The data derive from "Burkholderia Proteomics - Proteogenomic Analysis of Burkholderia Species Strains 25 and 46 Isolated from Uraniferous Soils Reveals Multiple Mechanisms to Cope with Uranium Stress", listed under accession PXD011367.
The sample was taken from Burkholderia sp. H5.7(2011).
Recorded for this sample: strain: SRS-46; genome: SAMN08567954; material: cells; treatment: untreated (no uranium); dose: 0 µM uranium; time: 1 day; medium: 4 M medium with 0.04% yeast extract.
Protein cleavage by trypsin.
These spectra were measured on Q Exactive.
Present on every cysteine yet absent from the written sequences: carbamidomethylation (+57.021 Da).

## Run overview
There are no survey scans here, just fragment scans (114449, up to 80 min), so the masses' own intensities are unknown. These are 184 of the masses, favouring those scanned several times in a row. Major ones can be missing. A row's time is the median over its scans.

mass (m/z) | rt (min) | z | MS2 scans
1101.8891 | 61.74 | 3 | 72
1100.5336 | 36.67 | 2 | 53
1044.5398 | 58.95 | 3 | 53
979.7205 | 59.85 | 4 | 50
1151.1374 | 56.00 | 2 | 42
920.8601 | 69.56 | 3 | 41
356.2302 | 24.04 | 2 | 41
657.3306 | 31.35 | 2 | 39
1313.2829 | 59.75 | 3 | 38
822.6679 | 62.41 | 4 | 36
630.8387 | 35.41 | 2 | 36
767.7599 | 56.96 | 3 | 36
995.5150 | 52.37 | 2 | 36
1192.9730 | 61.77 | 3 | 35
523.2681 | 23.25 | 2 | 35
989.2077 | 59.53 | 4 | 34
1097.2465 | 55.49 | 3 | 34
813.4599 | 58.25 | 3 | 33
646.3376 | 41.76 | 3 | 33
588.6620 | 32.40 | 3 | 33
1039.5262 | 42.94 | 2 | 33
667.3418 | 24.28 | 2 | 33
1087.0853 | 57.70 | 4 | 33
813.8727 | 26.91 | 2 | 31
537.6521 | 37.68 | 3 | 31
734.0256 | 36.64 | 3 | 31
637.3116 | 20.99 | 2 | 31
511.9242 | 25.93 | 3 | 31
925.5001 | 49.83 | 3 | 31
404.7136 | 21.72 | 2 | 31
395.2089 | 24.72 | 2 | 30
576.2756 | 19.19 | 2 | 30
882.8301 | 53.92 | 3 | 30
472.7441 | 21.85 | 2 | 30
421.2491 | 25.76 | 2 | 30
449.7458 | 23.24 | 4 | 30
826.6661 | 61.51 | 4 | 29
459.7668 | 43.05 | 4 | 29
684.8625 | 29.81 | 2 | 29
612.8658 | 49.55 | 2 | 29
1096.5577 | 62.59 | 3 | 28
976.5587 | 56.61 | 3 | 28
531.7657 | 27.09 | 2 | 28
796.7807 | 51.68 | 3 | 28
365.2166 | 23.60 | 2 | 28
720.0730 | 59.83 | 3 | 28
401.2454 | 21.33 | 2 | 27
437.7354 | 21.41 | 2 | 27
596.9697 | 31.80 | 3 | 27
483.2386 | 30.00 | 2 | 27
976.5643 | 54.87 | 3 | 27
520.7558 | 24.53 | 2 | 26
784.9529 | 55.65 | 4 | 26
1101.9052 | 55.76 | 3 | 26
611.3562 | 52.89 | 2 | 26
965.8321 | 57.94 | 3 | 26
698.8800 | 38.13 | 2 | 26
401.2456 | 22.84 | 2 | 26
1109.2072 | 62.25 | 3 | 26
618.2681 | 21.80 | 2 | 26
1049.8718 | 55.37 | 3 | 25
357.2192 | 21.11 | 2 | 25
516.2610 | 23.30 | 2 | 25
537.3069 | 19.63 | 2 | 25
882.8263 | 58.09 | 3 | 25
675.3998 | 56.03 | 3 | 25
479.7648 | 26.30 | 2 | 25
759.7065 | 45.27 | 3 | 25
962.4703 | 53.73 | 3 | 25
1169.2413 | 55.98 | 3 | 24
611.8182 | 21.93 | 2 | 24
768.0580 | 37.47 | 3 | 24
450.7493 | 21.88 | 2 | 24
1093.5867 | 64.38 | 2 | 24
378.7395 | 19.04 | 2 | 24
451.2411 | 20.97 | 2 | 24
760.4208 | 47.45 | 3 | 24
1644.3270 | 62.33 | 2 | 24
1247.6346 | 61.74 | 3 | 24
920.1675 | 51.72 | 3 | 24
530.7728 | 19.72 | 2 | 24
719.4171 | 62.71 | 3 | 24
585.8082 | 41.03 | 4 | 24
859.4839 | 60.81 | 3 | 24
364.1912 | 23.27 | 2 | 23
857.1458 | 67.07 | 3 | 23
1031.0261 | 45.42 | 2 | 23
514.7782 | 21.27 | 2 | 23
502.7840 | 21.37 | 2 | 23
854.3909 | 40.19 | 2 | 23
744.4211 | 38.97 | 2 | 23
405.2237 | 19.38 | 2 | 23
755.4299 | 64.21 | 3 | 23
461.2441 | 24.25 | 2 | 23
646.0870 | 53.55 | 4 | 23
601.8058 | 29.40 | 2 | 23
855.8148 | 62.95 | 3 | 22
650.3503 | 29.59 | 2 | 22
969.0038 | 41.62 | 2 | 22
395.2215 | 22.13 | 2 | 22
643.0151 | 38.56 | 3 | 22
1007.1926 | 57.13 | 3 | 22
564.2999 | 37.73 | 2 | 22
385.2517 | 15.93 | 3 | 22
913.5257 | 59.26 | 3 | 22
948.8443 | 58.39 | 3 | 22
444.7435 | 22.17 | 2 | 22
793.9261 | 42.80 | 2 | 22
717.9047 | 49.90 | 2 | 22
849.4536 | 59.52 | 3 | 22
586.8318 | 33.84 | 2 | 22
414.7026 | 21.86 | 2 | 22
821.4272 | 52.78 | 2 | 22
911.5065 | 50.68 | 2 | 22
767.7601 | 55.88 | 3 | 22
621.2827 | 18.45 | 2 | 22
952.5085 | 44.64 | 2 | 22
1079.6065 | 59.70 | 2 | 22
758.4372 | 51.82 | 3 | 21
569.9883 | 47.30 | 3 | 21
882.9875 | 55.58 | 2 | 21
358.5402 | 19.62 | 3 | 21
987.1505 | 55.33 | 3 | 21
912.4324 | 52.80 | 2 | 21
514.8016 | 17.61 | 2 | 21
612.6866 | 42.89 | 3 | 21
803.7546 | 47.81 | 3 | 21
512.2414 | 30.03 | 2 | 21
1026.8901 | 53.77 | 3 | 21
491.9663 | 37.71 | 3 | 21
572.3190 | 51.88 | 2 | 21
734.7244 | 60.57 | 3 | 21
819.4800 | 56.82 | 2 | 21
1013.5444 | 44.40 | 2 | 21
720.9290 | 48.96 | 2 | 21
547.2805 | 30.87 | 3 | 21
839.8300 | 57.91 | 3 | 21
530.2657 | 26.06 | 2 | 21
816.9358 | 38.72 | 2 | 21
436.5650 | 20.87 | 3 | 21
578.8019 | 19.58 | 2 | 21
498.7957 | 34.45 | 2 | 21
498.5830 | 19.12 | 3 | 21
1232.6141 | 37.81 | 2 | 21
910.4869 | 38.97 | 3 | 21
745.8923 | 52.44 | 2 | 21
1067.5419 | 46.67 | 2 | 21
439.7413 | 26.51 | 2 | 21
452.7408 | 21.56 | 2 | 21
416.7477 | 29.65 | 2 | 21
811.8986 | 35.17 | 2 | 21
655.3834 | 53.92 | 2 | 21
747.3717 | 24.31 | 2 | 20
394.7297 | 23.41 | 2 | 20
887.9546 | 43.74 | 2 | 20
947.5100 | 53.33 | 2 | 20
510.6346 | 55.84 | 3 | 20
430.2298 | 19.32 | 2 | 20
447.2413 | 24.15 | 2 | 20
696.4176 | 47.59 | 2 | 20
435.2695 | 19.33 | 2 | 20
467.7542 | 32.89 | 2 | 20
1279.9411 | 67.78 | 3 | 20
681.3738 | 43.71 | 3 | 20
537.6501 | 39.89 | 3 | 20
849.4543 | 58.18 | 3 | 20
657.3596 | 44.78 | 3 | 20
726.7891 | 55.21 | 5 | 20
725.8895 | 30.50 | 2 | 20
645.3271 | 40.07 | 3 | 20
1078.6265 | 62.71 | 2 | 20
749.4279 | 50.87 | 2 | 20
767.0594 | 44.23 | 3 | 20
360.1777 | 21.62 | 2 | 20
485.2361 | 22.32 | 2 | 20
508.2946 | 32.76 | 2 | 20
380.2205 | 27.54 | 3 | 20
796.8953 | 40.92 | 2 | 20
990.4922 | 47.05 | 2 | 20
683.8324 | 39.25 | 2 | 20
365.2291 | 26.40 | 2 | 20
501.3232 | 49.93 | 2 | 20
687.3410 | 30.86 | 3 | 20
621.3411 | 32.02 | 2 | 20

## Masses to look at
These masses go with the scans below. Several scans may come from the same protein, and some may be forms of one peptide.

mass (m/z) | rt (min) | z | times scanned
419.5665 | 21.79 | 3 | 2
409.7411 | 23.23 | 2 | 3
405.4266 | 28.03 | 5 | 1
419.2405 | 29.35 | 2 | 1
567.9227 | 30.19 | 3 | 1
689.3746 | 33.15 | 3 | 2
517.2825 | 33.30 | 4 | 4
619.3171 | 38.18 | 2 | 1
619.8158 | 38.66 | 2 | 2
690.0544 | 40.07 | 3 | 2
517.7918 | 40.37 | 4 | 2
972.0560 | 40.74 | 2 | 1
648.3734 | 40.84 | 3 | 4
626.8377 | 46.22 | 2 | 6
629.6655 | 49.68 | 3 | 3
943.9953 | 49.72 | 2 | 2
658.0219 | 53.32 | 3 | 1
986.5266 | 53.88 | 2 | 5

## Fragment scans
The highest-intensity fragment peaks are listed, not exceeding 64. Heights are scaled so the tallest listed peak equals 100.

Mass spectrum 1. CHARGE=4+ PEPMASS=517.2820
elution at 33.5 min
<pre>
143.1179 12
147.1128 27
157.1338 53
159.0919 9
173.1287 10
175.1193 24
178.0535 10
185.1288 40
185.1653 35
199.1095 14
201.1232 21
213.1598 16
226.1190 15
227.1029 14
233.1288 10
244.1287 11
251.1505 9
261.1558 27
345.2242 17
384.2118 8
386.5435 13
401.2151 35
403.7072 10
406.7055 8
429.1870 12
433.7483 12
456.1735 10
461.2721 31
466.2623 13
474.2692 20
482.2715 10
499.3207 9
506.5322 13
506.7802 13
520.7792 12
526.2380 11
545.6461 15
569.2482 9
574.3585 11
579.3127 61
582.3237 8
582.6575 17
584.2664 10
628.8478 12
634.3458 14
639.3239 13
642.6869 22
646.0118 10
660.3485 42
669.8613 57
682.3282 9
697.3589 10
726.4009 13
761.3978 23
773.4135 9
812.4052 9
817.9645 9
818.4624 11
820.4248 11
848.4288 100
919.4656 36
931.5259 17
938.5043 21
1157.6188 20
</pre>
ID: (carb)-PYQHIKVPEGGDKITVNK (0.50) or PYQHIK(carb)VPEGGDKITVNK (0.20)
Positional isomers that this scan does not fully resolve.
Explained peaks, assuming the first: y1 at 147.11 | y2-NH3 at 244.13 | y2 at 261.16 | y11^3+ at 386.54 | int(YQH) at 429.19 | int(PEGGD) at 456.17 | y4 at 461.27 | y9^2+ at 466.26 | y15^3+ at 545.65 | b4 at 569.25 | y5 at 574.36 | y11^2+ at 579.31 | int(PEGGDK) at 584.27 | y12^2+ at 628.85 | y17^3+ at 642.69 | b5 at 682.33 | y15^2+ at 817.96 | y15^2+ isotope at 818.46 | y9 at 931.53 | y11 at 1157.62

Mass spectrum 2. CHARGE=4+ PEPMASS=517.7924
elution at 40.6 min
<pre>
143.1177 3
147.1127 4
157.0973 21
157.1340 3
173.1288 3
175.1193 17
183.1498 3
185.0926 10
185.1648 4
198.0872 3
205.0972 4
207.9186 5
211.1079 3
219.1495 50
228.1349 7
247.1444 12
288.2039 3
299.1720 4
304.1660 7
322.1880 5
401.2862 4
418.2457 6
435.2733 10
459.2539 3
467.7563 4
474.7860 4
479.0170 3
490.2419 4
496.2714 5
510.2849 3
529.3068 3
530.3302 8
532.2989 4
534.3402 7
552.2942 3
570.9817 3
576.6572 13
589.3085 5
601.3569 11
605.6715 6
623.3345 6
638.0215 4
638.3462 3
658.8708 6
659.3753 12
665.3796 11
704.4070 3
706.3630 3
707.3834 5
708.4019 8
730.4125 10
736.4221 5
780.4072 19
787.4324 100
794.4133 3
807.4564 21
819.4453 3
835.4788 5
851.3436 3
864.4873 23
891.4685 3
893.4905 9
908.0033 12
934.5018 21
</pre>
ID: GVPSPVREPQKIDMVIFR (0.99)
Explained peaks: b2 at 157.10 | y1 at 175.12 | y2 at 322.19 | y3-NH3 at 418.25 | y3 at 435.27 | y11^3+ at 459.25 | y4 at 534.34 | y14^3+ at 576.66 | y15^3+ at 605.67 | y16^3+ at 638.02 | y5 at 665.38 | int(PVREPQ) at 707.38 | y6 at 780.41 | y14^2+ at 864.49 | y7 at 893.49 | y15^2+ at 908.00

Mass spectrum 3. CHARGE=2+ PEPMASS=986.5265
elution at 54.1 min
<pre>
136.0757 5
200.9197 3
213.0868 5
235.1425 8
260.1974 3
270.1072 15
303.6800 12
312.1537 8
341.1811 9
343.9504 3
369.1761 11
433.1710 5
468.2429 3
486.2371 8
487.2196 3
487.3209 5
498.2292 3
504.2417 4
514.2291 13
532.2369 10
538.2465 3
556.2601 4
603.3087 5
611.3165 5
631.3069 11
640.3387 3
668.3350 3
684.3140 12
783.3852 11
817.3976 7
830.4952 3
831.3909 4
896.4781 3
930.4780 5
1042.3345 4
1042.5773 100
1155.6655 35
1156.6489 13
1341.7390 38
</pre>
ID: VYGPDVWLPDETLQVLK (0.90)
Explained peaks: Imm-Y at 136.08 | int(PD) at 213.09 | a2 at 235.14 | y2 at 260.20 | int(GPD) at 270.11 | int(PDV) at 312.15 | int(GPDV) at 369.18 | int(YGPD) at 433.17 | y4 at 487.32 | a5 at 504.24 | b5-H2O at 514.23 | b5 at 532.24 | int(PDETL) at 556.26 | a6 at 603.31 | int(PDVWL) at 611.32 | b6 at 631.31 | b7 at 817.40 | y7 at 830.50 | b8 at 930.48 | y9 at 1042.58 | y10 at 1155.67 | y11 at 1341.74

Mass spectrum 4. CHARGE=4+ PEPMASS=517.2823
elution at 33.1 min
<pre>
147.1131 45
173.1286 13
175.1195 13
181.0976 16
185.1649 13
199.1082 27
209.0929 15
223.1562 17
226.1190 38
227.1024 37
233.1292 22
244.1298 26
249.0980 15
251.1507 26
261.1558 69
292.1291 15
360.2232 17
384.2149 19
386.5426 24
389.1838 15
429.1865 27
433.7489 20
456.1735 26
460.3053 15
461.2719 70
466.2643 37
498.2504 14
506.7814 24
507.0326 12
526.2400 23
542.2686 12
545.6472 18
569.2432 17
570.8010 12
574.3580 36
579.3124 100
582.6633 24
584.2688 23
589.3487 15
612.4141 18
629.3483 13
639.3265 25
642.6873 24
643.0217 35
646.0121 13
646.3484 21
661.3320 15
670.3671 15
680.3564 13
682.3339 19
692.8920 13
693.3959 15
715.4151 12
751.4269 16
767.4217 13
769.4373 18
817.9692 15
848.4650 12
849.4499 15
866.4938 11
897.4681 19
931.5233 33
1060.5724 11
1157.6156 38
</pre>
ID: PYQHIK(carb)VPEGGDKITVNK (0.15) or PYQHIKVPEGGDK(carb)ITVNK (0.10) or (carb)-PYQHIKVPEGGDKITVNK (0.05)
Positional isomers that this scan does not fully resolve.
Explained peaks, assuming the first: y1 at 147.11 | int(PE-CO) at 199.11 | int(PE-H2O) at 209.09 | int(HI-CO) at 223.16 | int(PE) at 227.10 | a2 at 233.13 | y2-NH3 at 244.13 | int(HI) at 251.15 | y2 at 261.16 | int(YQ) at 292.13 | y3 at 360.22 | y11^3+ at 386.54 | b3 at 389.18 | int(YQH) at 429.19 | int(PEGGD) at 456.17 | y4 at 461.27 | y9^2+ at 466.26 | b13^3+ at 498.25 | b4 at 526.24 | int(YQHI) at 542.27 | y11-NH3^2+ at 570.80 | y5 at 574.36 | y11^2+ at 579.31 | int(PEGGDK) at 584.27 | b5 at 639.33 | y9 at 931.52 | y10 at 1060.57 | y11 at 1157.62

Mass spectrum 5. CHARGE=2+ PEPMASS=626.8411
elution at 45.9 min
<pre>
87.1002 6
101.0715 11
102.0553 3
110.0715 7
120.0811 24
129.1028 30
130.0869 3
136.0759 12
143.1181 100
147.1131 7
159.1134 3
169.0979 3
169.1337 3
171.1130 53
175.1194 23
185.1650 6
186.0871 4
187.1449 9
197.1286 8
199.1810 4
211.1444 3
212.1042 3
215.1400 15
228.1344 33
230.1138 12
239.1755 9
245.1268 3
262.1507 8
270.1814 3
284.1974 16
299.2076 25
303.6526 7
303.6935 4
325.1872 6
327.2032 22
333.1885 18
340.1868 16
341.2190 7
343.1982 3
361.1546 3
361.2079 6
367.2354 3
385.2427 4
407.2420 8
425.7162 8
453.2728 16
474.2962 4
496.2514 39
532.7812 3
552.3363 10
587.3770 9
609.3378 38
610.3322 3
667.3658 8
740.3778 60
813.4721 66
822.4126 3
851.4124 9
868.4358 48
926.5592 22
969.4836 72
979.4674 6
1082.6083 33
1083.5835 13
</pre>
ID: GILTQMLYASR (0.99)
Explained peaks: Imm-Q at 101.07 | Imm-Y at 136.08 | a2 at 143.12 | b2 at 171.11 | y1 at 175.12 | int(LT-CO) at 187.14 | int(LT-H2O) at 197.13 | int(TQ-H2O) at 212.10 | int(LT) at 215.14 | int(TQ) at 230.11 | y2-NH3 at 245.13 | y2 at 262.15 | b3 at 284.20 | int(LTQ-H2O) at 325.19 | y3 at 333.19 | int(LTQ) at 343.20 | int(TQM) at 361.15 | b4-H2O at 367.24 | b4 at 385.24 | y7-H2O^2+ at 425.72 | y4 at 496.25 | y9-H2O^2+ at 532.78 | y5 at 609.34 | y6 at 740.38 | y7-NH3 at 851.41 | y7 at 868.44 | y8 at 969.48

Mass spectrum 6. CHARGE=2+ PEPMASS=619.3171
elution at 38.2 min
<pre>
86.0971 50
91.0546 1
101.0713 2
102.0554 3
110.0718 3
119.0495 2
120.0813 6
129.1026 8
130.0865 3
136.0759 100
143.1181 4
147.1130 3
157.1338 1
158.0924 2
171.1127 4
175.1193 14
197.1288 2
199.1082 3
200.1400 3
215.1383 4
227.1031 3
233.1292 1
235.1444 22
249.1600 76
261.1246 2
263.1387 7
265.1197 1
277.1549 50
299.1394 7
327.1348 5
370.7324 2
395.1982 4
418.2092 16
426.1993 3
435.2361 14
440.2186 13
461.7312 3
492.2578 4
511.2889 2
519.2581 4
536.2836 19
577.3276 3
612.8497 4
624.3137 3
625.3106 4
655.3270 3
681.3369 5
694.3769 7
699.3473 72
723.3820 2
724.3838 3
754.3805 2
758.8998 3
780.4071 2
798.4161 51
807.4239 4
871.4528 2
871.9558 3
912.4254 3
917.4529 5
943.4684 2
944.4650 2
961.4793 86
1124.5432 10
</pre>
ID: LYYVYTPYR (0.99)
Explained peaks: Imm-L/I at 86.10 | Imm-Y at 136.08 | y1-NH3 at 158.09 | int(TP-CO) at 171.11 | y1 at 175.12 | int(TP) at 199.11 | int(PY-CO) at 233.13 | int(YV-CO) at 235.14 | a2 at 249.16 | int(PY) at 261.12 | int(YV) at 263.14 | int(YT) at 265.12 | b2 at 277.15 | int(YY-CO) at 299.14 | int(YY) at 327.13 | y3-NH3 at 418.21 | y3 at 435.24 | b3 at 440.22 | y4-NH3 at 519.26 | y4 at 536.28 | y5-H2O at 681.34 | y5 at 699.35 | y6-H2O at 780.41 | y6 at 798.42 | y7-H2O at 943.47 | y7-H2O isotope at 944.47 | y7 at 961.48 | y8 at 1124.54

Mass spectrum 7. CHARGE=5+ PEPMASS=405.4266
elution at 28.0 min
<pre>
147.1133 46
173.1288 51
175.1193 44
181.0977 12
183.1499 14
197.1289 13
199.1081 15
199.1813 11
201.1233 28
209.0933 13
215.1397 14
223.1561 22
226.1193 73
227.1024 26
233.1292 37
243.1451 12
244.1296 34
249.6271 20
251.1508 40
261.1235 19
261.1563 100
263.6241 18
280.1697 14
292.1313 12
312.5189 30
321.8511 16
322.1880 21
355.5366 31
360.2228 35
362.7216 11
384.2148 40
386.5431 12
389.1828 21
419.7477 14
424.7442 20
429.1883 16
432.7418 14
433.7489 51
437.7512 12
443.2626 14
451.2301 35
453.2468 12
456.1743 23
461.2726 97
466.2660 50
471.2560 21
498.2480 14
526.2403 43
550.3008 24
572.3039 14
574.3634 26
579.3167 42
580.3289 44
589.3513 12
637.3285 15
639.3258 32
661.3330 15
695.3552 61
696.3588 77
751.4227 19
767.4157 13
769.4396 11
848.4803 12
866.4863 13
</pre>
ID: PYQHIKVPEGGDKITVNK (0.99)
Explained peaks: y1 at 147.11 | int(TV-CO) at 173.13 | int(VP) at 197.13 | int(PE-CO) at 199.11 | int(TV) at 201.12 | int(PE-H2O) at 209.09 | int(IT) at 215.14 | int(HI-CO) at 223.16 | int(PE) at 227.10 | a2 at 233.13 | y2-H2O at 243.15 | y2-NH3 at 244.13 | int(HI) at 251.15 | b2 at 261.12 | y2 at 261.16 | b4^2+ at 263.62 | int(YQ) at 292.13 | b8^3+ at 321.85 | y3 at 360.22 | b6^2+ at 384.21 | y11^3+ at 386.54 | b3 at 389.18 | b7-H2O^2+ at 424.74 | int(YQH) at 429.19 | b7^2+ at 433.75 | y8^2+ at 437.75 | y4-H2O at 443.26 | int(PEGGD) at 456.17 | y4 at 461.27 | y9^2+ at 466.27 | a4 at 498.25 | b4 at 526.24 | y5 at 574.36 | y11^2+ at 579.32 | b5 at 639.33 | b12^2+ at 661.33 | b6 at 767.42 | b7-H2O at 848.48 | b7 at 866.49

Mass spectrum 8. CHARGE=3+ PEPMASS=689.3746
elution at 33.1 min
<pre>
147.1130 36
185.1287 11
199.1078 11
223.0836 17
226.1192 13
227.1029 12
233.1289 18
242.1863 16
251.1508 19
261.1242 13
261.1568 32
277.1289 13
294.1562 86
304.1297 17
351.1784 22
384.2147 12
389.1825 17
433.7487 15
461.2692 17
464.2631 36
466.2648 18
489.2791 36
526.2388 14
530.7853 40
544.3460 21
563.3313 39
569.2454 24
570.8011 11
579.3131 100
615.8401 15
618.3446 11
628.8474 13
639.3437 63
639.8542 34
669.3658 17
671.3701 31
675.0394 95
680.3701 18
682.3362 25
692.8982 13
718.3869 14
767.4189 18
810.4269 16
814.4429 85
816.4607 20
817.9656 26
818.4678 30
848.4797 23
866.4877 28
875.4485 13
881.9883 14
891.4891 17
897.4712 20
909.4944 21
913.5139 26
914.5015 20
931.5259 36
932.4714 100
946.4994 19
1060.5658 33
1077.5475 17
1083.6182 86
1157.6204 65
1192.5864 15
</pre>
ID: (carb)-PYQHIKVPEGGDKITVNK (0.45)
Explained peaks: y1 at 147.11 | y2 at 261.16 | b2 at 304.13 | y4 at 461.27 | y9^2+ at 466.26 | y10^2+ at 530.79 | b4 at 569.25 | y11-NH3^2+ at 570.80 | y11^2+ at 579.31 | y12^2+ at 628.85 | b5 at 682.34 | y13^2+ at 692.90 | b6 at 810.43 | y15^2+ at 817.97 | y15^2+ isotope at 818.47 | y16^2+ at 881.99 | b7-H2O at 891.49 | b7 at 909.49 | y9-H2O at 913.51 | y9-NH3 at 914.50 | y9 at 931.53 | y10 at 1060.57 | y11 at 1157.62

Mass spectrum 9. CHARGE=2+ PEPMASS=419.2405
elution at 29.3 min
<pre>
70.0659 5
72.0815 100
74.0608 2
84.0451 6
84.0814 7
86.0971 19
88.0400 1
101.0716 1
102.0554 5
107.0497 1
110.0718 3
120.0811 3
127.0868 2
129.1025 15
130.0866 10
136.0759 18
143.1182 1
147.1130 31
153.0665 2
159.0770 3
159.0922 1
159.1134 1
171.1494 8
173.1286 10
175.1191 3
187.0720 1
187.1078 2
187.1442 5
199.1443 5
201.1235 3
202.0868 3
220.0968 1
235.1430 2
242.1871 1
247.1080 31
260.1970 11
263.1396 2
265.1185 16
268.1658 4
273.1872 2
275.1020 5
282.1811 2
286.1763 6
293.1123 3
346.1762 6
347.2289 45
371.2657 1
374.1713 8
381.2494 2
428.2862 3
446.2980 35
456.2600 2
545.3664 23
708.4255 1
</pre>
ID: EYVVSIK (0.99)
Explained peaks: Imm-V at 72.08 | Imm-E-H2O at 84.05 | Imm-K-NH3 at 84.08 | Imm-L/I at 86.10 | a1 at 102.06 | y1-H2O at 129.10 | y1-NH3 at 130.09 | Imm-Y at 136.08 | y1 at 147.11 | int(VS-CO) at 159.11 | int(VV-CO) at 171.15 | int(SI-CO) at 173.13 | int(VS) at 187.11 | int(VV) at 199.14 | int(SI) at 201.12 | int(YV-CO) at 235.14 | y2-H2O at 242.19 | y2 at 260.20 | int(YV) at 263.14 | a2 at 265.12 | int(VVS-H2O) at 268.17 | y5^2+ at 273.19 | b2-H2O at 275.10 | int(VVS) at 286.18 | b2 at 293.11 | y3 at 347.23 | b3-H2O at 374.17 | y4-H2O at 428.29 | y4 at 446.30 | y5 at 545.37 | y6 at 708.43

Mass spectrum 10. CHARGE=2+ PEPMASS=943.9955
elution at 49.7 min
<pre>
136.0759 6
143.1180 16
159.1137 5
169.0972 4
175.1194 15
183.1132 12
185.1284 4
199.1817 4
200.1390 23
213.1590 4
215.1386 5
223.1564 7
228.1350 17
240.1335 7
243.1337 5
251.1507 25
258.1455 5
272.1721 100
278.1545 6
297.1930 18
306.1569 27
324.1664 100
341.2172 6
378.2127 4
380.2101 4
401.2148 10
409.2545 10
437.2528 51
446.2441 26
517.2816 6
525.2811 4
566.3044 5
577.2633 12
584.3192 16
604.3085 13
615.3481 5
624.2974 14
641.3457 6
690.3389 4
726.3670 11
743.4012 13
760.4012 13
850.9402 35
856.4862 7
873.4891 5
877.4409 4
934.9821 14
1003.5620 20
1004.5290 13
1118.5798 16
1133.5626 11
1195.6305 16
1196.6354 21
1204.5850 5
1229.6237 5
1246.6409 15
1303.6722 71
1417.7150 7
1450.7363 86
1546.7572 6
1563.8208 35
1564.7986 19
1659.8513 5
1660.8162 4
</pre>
ID: SVHLFGQDFIQTLEPR (0.99)
Explained peaks: a2 at 159.11 | b2-H2O at 169.10 | y1 at 175.12 | int(TL) at 215.14 | int(HL-CO) at 223.16 | int(LE) at 243.13 | int(HL) at 251.15 | y2 at 272.17 | b3-H2O at 306.16 | b3 at 324.17 | y3 at 401.21 | a4 at 409.25 | b4 at 437.25 | int(LFGQ) at 446.24 | b5-H2O at 566.30 | b5 at 584.32 | y5 at 615.35 | b6 at 641.35 | y6-NH3 at 726.37 | y6 at 743.40 | y14^2+ at 850.94 | y7 at 856.49 | precursor-H2O^2+ at 934.98 | y8 at 1003.56 | y9 at 1118.58 | y10-NH3 at 1229.62 | y10 at 1246.64 | y11 at 1303.67 | y12 at 1450.74 | y13 at 1563.82

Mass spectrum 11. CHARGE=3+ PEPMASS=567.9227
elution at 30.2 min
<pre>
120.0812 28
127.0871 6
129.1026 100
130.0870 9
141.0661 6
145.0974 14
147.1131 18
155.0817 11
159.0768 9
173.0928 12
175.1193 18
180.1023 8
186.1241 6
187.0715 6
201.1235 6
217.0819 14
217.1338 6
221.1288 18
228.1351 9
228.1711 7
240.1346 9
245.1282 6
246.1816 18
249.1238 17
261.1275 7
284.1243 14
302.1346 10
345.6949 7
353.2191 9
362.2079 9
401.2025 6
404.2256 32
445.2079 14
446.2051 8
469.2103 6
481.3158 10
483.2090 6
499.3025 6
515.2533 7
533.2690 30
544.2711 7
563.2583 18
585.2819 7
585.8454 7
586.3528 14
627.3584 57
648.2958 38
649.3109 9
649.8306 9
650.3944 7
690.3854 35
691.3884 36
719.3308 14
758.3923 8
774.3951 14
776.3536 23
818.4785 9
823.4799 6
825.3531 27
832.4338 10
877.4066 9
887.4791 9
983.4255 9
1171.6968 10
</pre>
ID: GSRFDFDTGADEGTAR (0.99)
Explained peaks: Imm-F at 120.08 | y1 at 175.12 | y4 at 404.23 | b9-H2O^2+ at 483.21 | y5-H2O at 515.25 | y5 at 533.27 | b5 at 563.26 | y6 at 648.30 | y7 at 719.33 | y8 at 776.35 | b7 at 825.35 | y9 at 877.41 | b9 at 983.43

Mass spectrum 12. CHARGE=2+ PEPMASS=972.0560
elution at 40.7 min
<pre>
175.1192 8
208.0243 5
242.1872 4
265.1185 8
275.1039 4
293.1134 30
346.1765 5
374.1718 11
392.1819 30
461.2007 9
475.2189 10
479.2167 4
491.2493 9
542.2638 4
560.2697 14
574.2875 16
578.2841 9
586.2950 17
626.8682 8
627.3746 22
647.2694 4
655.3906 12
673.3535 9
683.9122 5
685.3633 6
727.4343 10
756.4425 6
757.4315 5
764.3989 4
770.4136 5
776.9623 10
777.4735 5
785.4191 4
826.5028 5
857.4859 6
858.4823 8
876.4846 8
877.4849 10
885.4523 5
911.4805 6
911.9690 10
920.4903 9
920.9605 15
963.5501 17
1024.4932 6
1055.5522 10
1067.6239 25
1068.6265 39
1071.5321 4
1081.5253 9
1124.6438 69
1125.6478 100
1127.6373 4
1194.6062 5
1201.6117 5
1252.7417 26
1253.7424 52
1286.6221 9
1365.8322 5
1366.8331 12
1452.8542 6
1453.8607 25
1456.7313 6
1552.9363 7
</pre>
Relative to scan 9, this peptide measures about 1105.63 Da heavier. The peaks in common include that scan's b2. Moved by the same mass: scan 9's y1 to 1252.74 (y13 here), y2 to 1365.83 (y14 here), y3 to 1452.85 (y15 here).
ID: EYVVSIKGPLTTPVGGGIR (0.99)
Explained peaks: y1 at 175.12 | int(IK) at 242.19 | a2 at 265.12 | b2-H2O at 275.10 | b2 at 293.11 | b3-H2O at 374.17 | b3 at 392.18 | b4 at 491.25 | b5-H2O at 560.27 | b5 at 578.28 | y13^2+ at 626.87 | y7 at 655.39 | b6-H2O at 673.35 | y8 at 756.44 | y9 at 857.49 | b8-H2O at 858.48 | b8 at 876.48 | y11 at 1067.62 | y12 at 1124.64 | y13 at 1252.74 | y14 at 1365.83 | y15 at 1452.85

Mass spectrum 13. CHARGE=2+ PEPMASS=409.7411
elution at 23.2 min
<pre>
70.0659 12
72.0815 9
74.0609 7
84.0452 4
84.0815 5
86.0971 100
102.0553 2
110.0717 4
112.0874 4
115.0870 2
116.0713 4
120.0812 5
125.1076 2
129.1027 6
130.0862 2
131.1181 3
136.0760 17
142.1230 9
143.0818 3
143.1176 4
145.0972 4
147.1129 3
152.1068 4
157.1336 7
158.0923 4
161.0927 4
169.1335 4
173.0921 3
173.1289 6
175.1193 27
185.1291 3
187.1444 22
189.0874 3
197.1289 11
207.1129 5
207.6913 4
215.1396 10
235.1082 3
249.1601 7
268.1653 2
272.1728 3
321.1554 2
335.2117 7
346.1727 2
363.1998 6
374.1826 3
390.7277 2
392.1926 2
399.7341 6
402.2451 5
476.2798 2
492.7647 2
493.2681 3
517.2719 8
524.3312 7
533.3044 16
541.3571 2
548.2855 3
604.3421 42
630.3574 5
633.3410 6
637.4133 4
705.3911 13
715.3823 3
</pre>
ID: ITAGLTSR (0.50) or LTAGLTSR (0.50)
Mass alone cannot separate the I and L versions.
Explained peaks, assuming the first: Imm-T at 74.06 | Imm-L/I at 86.10 | Imm-R-NH3 at 112.09 | int(TA-CO) at 145.10 | y1-NH3 at 158.09 | int(TS-CO) at 161.09 | int(TA) at 173.09 | y1 at 175.12 | a2 at 187.14 | int(TS) at 189.09 | b2-H2O at 197.13 | b2 at 215.14 | b3-H2O at 268.17 | y3-NH3 at 346.17 | y3 at 363.20 | y4 at 476.28 | y5 at 533.30 | y6 at 604.34 | y7 at 705.39

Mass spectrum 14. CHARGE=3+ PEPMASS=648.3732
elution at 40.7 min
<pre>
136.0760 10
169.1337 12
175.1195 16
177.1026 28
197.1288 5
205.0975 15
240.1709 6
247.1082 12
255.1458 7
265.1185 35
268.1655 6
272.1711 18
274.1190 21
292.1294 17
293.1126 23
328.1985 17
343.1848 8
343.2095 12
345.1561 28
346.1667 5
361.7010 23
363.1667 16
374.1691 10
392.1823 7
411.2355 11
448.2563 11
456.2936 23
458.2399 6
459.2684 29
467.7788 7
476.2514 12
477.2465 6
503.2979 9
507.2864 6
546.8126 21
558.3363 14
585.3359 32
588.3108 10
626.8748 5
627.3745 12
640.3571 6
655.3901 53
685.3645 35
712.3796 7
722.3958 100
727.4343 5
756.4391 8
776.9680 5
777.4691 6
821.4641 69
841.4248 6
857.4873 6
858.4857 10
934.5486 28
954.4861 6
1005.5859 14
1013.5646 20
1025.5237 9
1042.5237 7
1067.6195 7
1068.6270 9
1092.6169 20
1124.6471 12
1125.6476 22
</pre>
The same neutral mass as scan 12, at another charge and at about the same time. The peaks in common include that scan's b3, y1, y7, y8, y9, y11, y12 and y13^2+.
ID: EYVVSIKGPLTTPVGGGIR (0.99)
Explained peaks: Imm-Y at 136.08 | y1 at 175.12 | a2 at 265.12 | int(GPL) at 268.17 | b2 at 293.11 | y7^2+ at 328.20 | b3-H2O at 374.17 | b3 at 392.18 | y5 at 459.27 | y6 at 558.34 | b11-H2O^2+ at 585.34 | y13^2+ at 626.87 | y7 at 655.39 | y8 at 756.44 | y9 at 857.49 | y11 at 1067.62 | y11 isotope at 1068.63 | y12 at 1124.65

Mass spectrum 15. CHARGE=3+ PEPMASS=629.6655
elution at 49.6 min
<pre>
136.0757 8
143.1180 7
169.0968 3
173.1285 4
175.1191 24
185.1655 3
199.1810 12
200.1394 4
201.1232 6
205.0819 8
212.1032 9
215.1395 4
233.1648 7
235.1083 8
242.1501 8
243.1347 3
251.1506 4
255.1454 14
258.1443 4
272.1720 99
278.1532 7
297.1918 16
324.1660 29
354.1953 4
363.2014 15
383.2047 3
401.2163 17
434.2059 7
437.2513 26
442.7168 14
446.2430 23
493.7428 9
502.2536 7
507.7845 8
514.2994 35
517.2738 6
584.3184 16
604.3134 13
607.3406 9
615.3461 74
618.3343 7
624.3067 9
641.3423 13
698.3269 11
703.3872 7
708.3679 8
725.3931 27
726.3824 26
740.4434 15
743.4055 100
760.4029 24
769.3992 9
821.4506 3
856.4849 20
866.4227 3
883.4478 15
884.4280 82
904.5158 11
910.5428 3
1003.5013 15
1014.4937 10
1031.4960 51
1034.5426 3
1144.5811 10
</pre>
The same neutral mass as scan 10, at another charge and at about the same time. Shared peaks include that scan's b5, b6, y1, y2, y3, y5, y6 and y7.
ID: SVHLFGQDFIQTLEPR (0.99)
Explained peaks: b2-H2O at 169.10 | y1 at 175.12 | int(TL) at 215.14 | int(IQ) at 242.15 | int(LE) at 243.13 | int(HL) at 251.15 | y2-NH3 at 255.15 | y2 at 272.17 | b3 at 324.17 | y6-H2O^2+ at 363.20 | y3-H2O at 383.20 | y3 at 401.22 | b8-NH3^2+ at 434.21 | b4 at 437.25 | b8^2+ at 442.72 | int(LFGQ) at 446.24 | y4 at 514.30 | b5 at 584.32 | y5 at 615.35 | b6 at 641.34 | y6-H2O at 725.39 | y6-NH3 at 726.38 | y6 at 743.41 | b7 at 769.40 | y7 at 856.48 | b8-H2O at 866.42 | b8 at 884.43 | a9 at 1003.50 | b9 at 1031.50 | b10 at 1144.58

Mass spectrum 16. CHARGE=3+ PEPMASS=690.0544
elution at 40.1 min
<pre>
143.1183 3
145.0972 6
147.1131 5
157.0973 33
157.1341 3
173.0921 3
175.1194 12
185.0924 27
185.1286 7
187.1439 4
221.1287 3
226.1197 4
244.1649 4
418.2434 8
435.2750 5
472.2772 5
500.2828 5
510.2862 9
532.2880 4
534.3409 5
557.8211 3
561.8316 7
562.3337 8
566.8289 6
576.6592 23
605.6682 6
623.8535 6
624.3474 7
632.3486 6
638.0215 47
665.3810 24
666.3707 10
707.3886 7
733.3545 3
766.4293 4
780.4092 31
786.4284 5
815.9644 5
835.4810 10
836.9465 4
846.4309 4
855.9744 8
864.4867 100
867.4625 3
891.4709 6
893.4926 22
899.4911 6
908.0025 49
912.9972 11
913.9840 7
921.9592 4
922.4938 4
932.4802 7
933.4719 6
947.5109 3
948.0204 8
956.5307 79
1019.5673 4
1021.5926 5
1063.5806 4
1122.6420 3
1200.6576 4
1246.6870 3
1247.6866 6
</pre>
The same neutral mass as scan 2, in a different charge state. The peaks in common include scan 2's y4, y5, y6, y7, y14^2+, y15^2+, y15^3+ and y16^3+.
ID: GVPSPVREPQKIDMVIFR (0.99)
Explained peaks: b2 at 157.10 | y1 at 175.12 | int(PS) at 185.09 | int(PQ) at 226.12 | y3-NH3 at 418.24 | y3 at 435.28 | y4 at 534.34 | y15^3+ at 605.67 | y10^2+ at 623.85 | y16^3+ at 638.02 | y5 at 665.38 | int(PVREPQ) at 707.39 | y12^2+ at 766.43 | y6 at 780.41 | y13^2+ at 815.96 | y14-NH3^2+ at 855.97 | y14^2+ at 864.49 | y7 at 893.49 | y15-NH3^2+ at 899.49 | y15^2+ at 908.00 | b17^2+ at 947.51 | y16-NH3^2+ at 948.02 | y16^2+ at 956.53 | y8 at 1021.59

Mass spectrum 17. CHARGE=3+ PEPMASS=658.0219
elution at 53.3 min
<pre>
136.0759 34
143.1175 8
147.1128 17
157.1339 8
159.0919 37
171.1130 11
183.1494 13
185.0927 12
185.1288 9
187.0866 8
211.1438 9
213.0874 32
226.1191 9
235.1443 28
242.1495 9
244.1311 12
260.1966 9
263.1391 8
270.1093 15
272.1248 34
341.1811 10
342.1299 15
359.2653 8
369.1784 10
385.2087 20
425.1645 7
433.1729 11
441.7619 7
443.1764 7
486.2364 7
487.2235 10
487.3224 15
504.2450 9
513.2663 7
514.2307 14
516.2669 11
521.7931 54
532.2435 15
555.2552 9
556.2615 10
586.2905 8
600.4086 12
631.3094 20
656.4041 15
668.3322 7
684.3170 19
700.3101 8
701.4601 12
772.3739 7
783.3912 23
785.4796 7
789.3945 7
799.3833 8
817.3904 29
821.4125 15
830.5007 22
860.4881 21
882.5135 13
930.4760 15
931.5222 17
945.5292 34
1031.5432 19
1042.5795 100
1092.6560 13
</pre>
Same neutral mass as scan 3, at another charge. Shared peaks include that scan's b5, b6, b7, b8, y2, y4, y7 and y9.
ID: VYGPDVWLPDETLQVLK (0.99)
Explained peaks: Imm-Y at 136.08 | y1 at 147.11 | Imm-W at 159.09 | int(LP-CO) at 183.15 | int(PD-CO) at 185.09 | int(LP) at 211.14 | int(PD) at 213.09 | a2 at 235.14 | int(LQ) at 242.15 | y2 at 260.20 | b2 at 263.14 | int(GPD) at 270.11 | int(PDE) at 342.13 | y3 at 359.27 | int(GPDV) at 369.18 | int(YGPD) at 433.17 | int(PDET) at 443.18 | y4 at 487.32 | a5 at 504.25 | b5-H2O at 514.23 | y9^2+ at 521.79 | b5 at 532.24 | int(PDETL) at 556.26 | y5 at 600.41 | b6 at 631.31 | int(PDETLQ) at 684.32 | y6 at 701.46 | a7 at 789.39 | b7-H2O at 799.38 | b7 at 817.39 | y7 at 830.50 | b8 at 930.48 | y8 at 945.53 | y9 at 1042.58

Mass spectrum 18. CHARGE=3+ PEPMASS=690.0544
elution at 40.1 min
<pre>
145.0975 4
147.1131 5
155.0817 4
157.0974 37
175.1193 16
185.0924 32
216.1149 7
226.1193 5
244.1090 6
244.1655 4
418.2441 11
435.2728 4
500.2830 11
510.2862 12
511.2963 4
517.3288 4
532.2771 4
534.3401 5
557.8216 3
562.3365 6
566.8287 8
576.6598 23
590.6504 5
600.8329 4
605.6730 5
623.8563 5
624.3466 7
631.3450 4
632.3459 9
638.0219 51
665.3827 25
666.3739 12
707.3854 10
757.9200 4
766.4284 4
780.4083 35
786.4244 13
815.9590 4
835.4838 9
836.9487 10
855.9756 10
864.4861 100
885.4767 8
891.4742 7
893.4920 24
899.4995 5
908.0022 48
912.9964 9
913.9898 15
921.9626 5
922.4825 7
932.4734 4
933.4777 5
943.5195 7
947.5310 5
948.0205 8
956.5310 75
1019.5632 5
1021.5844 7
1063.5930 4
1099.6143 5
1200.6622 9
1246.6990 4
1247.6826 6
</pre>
Same precursor as scan 16 and at about the same time. The peaks in common include that scan's y10^2+, y12^2+, y13^2+, y14^2+, y15^2+, y15^3+, y16^2+ and y16^3+.
ID: GVPSPVREPQKIDMVIFR (0.99)
Explained peaks: b2 at 157.10 | y1 at 175.12 | int(PS) at 185.09 | int(PQ) at 226.12 | y3-NH3 at 418.24 | y3 at 435.27 | y8^2+ at 511.30 | y4 at 534.34 | y15^3+ at 605.67 | y10^2+ at 623.86 | y16^3+ at 638.02 | y5 at 665.38 | int(PVREPQ) at 707.39 | y12^2+ at 766.43 | y6 at 780.41 | y13^2+ at 815.96 | y14-NH3^2+ at 855.98 | y14^2+ at 864.49 | y7 at 893.49 | y15^2+ at 908.00 | y16-NH3^2+ at 948.02 | y16^2+ at 956.53 | y8 at 1021.58 | y10 at 1246.70

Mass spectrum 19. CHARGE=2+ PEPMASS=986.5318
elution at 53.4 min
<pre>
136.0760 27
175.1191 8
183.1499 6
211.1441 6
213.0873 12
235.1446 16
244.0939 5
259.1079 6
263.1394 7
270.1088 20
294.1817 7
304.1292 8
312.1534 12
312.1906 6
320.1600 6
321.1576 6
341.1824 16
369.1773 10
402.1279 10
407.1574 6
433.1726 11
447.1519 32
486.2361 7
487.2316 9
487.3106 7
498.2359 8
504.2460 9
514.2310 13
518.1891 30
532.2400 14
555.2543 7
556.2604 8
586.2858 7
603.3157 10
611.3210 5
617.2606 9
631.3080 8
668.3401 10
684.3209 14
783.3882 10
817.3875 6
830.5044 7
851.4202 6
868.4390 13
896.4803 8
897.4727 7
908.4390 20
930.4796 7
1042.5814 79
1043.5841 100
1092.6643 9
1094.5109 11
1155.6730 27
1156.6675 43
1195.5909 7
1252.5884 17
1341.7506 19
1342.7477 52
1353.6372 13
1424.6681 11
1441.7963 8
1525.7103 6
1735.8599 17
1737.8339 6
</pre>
Same neutral mass as scan 17, in a different charge state and at about the same time. Shared peaks include that scan's b2, b5, b6, b7, b8, y7 and y9.
ID: VYGPDVWLPDETLQVLK (0.90)
Explained peaks: Imm-Y at 136.08 | a2 at 235.14 | b2 at 263.14 | int(GPD) at 270.11 | int(PDV) at 312.15 | b3 at 320.16 | int(GPDV) at 369.18 | int(YGPD) at 433.17 | int(PDVW) at 498.24 | a5 at 504.25 | b5-H2O at 514.23 | b5 at 532.24 | int(PDETL) at 556.26 | a6 at 603.32 | int(PDVWL) at 611.32 | b6 at 631.31 | int(PDETLQ) at 684.32 | b7 at 817.39 | y7 at 830.50 | b8 at 930.48 | y9 at 1042.58 | y9 isotope at 1043.58 | y10 at 1155.67 | y11 at 1341.75

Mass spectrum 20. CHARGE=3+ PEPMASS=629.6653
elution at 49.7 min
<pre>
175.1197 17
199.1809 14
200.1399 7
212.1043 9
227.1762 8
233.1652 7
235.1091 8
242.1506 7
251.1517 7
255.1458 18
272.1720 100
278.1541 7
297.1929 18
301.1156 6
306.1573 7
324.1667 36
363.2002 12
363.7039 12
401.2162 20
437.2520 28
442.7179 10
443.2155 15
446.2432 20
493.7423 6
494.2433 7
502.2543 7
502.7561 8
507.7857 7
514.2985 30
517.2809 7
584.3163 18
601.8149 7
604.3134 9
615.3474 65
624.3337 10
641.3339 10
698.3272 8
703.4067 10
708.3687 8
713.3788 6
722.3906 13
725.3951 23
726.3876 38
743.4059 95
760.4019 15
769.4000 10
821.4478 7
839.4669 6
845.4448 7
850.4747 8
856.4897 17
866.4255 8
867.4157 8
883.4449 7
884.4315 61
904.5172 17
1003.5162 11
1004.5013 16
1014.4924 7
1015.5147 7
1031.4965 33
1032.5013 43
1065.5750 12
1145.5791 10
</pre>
Same precursor as scan 15 and at about the same time. The peaks in common include that scan's b9, y1, y2, y3, y4, y5, y6 and y7.
ID: SVHLFGQDFIQTLEPR (0.99)
Explained peaks: y1 at 175.12 | int(IQ) at 242.15 | int(HL) at 251.15 | y2-NH3 at 255.15 | y2 at 272.17 | int(GQD) at 301.12 | b3-H2O at 306.16 | b3 at 324.17 | y6-H2O^2+ at 363.20 | y3 at 401.22 | b4 at 437.25 | b8^2+ at 442.72 | int(LFGQ) at 446.24 | y4 at 514.30 | b5 at 584.32 | y5 at 615.35 | y6-H2O at 725.40 | y6 at 743.41 | b7 at 769.40 | y7-NH3 at 839.47 | y7 at 856.49 | b8-H2O at 866.43 | b8 at 884.43 | b9 at 1031.50

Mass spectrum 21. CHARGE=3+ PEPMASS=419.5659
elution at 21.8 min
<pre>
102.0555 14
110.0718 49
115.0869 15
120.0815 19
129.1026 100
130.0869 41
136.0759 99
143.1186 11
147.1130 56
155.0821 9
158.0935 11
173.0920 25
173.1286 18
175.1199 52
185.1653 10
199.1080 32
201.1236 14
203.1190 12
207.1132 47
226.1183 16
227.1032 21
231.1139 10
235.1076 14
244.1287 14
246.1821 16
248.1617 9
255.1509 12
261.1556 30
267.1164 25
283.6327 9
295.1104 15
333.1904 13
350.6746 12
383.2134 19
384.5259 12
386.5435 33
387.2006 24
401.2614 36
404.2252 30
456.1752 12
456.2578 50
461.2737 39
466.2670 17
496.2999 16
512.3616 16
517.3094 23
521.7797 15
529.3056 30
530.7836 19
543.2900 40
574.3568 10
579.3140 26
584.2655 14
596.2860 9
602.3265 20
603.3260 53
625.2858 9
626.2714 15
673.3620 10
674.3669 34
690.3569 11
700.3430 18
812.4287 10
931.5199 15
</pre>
Relative to scan 7, the neutral mass is about 766.42 Da lighter. Recurring here: that scan's y1, y2, y4, y5, y9^2+, y11^2+ and y11^3+.
ID: VPEGGDKITVNK (0.99)
Explained peaks: Imm-E at 102.06 | y1-H2O at 129.10 | y1-NH3 at 130.09 | y1 at 147.11 | y2-NH3 at 244.13 | y2 at 261.16 | y11^3+ at 386.54 | y4 at 461.27 | y9^2+ at 466.27 | y10-H2O^2+ at 521.78 | y10^2+ at 530.78 | y5 at 574.36 | y11^2+ at 579.31 | y9 at 931.52

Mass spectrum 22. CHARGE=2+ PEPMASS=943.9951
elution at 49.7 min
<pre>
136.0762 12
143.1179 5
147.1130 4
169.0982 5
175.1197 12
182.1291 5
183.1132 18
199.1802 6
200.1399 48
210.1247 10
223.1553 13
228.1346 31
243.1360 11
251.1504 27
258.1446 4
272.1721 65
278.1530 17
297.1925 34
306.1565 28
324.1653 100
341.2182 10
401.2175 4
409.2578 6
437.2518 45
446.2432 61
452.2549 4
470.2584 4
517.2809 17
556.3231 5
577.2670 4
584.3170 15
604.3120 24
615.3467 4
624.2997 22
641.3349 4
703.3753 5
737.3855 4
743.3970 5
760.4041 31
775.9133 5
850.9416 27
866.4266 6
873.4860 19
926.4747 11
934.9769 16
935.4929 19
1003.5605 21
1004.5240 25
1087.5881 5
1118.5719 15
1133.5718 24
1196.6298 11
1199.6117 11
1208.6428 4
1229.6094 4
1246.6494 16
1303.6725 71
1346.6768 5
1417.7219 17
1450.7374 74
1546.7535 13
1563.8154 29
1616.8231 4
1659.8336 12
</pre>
Same precursor as scan 10 and at about the same time. Shared peaks include that scan's y6, y8, y9, y10, y11, y12, y13 and y14^2+.
ID: SVHLFGQDFIQTLEPR (0.99)
Explained peaks: b2-H2O at 169.10 | y1 at 175.12 | int(HL-CO) at 223.16 | int(LE) at 243.14 | int(HL) at 251.15 | y2 at 272.17 | b3-H2O at 306.16 | b3 at 324.17 | y3 at 401.22 | a4 at 409.26 | b4 at 437.25 | int(LFGQ) at 446.24 | a5 at 556.32 | b5 at 584.32 | y5 at 615.35 | b6 at 641.33 | y6 at 743.40 | y14^2+ at 850.94 | b8-H2O at 866.43 | precursor-H2O^2+ at 934.98 | precursor-NH3^2+ at 935.49 | y8 at 1003.56 | y9 at 1118.57 | y10-NH3 at 1229.61 | y10 at 1246.65 | y11 at 1303.67 | y12 at 1450.74 | y13 at 1563.82

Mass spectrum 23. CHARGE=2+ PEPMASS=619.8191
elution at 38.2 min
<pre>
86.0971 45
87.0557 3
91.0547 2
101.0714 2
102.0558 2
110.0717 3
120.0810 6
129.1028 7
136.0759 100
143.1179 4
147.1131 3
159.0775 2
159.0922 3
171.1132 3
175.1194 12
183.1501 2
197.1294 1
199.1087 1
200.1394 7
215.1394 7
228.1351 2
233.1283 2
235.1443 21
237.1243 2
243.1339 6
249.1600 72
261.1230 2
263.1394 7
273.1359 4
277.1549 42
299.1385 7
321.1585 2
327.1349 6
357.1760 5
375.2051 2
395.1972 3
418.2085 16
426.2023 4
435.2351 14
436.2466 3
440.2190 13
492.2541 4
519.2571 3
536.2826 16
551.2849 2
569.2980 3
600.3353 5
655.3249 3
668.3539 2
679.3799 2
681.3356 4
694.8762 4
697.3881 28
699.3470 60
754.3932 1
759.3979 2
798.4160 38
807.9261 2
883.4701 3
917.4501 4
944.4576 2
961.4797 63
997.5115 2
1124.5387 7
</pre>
ID: LYYVYTPYR as its M+1 isotope (0.99)
Explained peaks: Imm-L/I at 86.10 | Imm-Y at 136.08 | int(TP-CO) at 171.11 | y1 at 175.12 | int(TP) at 199.11 | int(PY-CO) at 233.13 | int(YV-CO) at 235.14 | a2 at 249.16 | int(PY) at 261.12 | int(YV) at 263.14 | b2 at 277.15 | int(YY-CO) at 299.14 | y2-NH3 at 321.16 | int(YY) at 327.13 | y3-NH3 at 418.21 | int(YYV) at 426.20 | y3 at 435.24 | b3 at 440.22 | y4-NH3 at 519.26 | y4 at 536.28 | y5-H2O at 681.34 | y5 at 699.35 | y6 at 798.42 | y7-NH3 at 944.46 | y7 at 961.48 | y8 at 1124.54

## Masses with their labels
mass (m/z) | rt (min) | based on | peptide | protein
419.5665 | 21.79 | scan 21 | VPEGGDKITVNK | Isocitrate dehydrogenase [NADP] (A0A0J5VW45)
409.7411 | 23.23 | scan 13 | ITAGLTSR (I or L uncertain) | lptD
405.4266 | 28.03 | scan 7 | PYQHIKVPEGGDKITVNK | Isocitrate dehydrogenase [NADP] (A0A0J5VW45)
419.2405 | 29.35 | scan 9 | EYVVSIK | Isocitrate dehydrogenase [NADP] (A0A0J5VW45)
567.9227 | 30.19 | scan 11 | GSRFDFDTGADEGTAR | lptD
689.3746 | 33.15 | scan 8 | (carb)-PYQHIKVPEGGDKITVNK (only a guess) | Isocitrate dehydrogenase [NADP] (A0A0J5VW45), if the peptide is right
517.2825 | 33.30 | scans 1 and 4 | (carb)-PYQHIKVPEGGDKITVNK (only a guess) | Isocitrate dehydrogenase [NADP] (A0A0J5VW45), if the peptide is right
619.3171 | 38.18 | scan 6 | LYYVYTPYR | lptD
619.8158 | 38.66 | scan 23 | LYYVYTPYR as its M+1 isotope | lptD
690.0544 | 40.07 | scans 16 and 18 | GVPSPVREPQKIDMVIFR | Isocitrate dehydrogenase [NADP] (A0A0J5VW45)
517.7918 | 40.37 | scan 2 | GVPSPVREPQKIDMVIFR | Isocitrate dehydrogenase [NADP] (A0A0J5VW45)
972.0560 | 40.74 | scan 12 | EYVVSIKGPLTTPVGGGIR | Isocitrate dehydrogenase [NADP] (A0A0J5VW45)
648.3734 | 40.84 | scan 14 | EYVVSIKGPLTTPVGGGIR | Isocitrate dehydrogenase [NADP] (A0A0J5VW45)
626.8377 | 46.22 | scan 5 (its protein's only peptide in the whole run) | GILTQMLYASR | Threonine aldolase (A0A1B4Q3I3) (rests on one peptide)
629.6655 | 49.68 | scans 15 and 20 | SVHLFGQDFIQTLEPR | a variant or close relative of lptD
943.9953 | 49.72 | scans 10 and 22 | SVHLFGQDFIQTLEPR | a variant or close relative of lptD
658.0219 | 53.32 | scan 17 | VYGPDVWLPDETLQVLK | Isocitrate dehydrogenase [NADP] (A0A0J5VW45)
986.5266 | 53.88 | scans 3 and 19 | VYGPDVWLPDETLQVLK | Isocitrate dehydrogenase [NADP] (A0A0J5VW45)

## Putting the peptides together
- Scans 2, 3, 7, 9, 12, 14, 16, 17, 18, 19 and 21: 6 peptides of Isocitrate dehydrogenase [NADP] (VL15_38600, A0A0J5VW45, Burkholderia cepacia). These scans cover residues 2-19, 79-114 and 138-155 of its 418 residues. Scans 1, 4 and 8 may belong here too.
- Scans 6, 10, 11, 13, 15, 20, 22 and 23: 4 peptides of LPS-assembly protein LptD (lptD, A0AA88Z7X8, Burkholderia cepacia) or of its close relatives.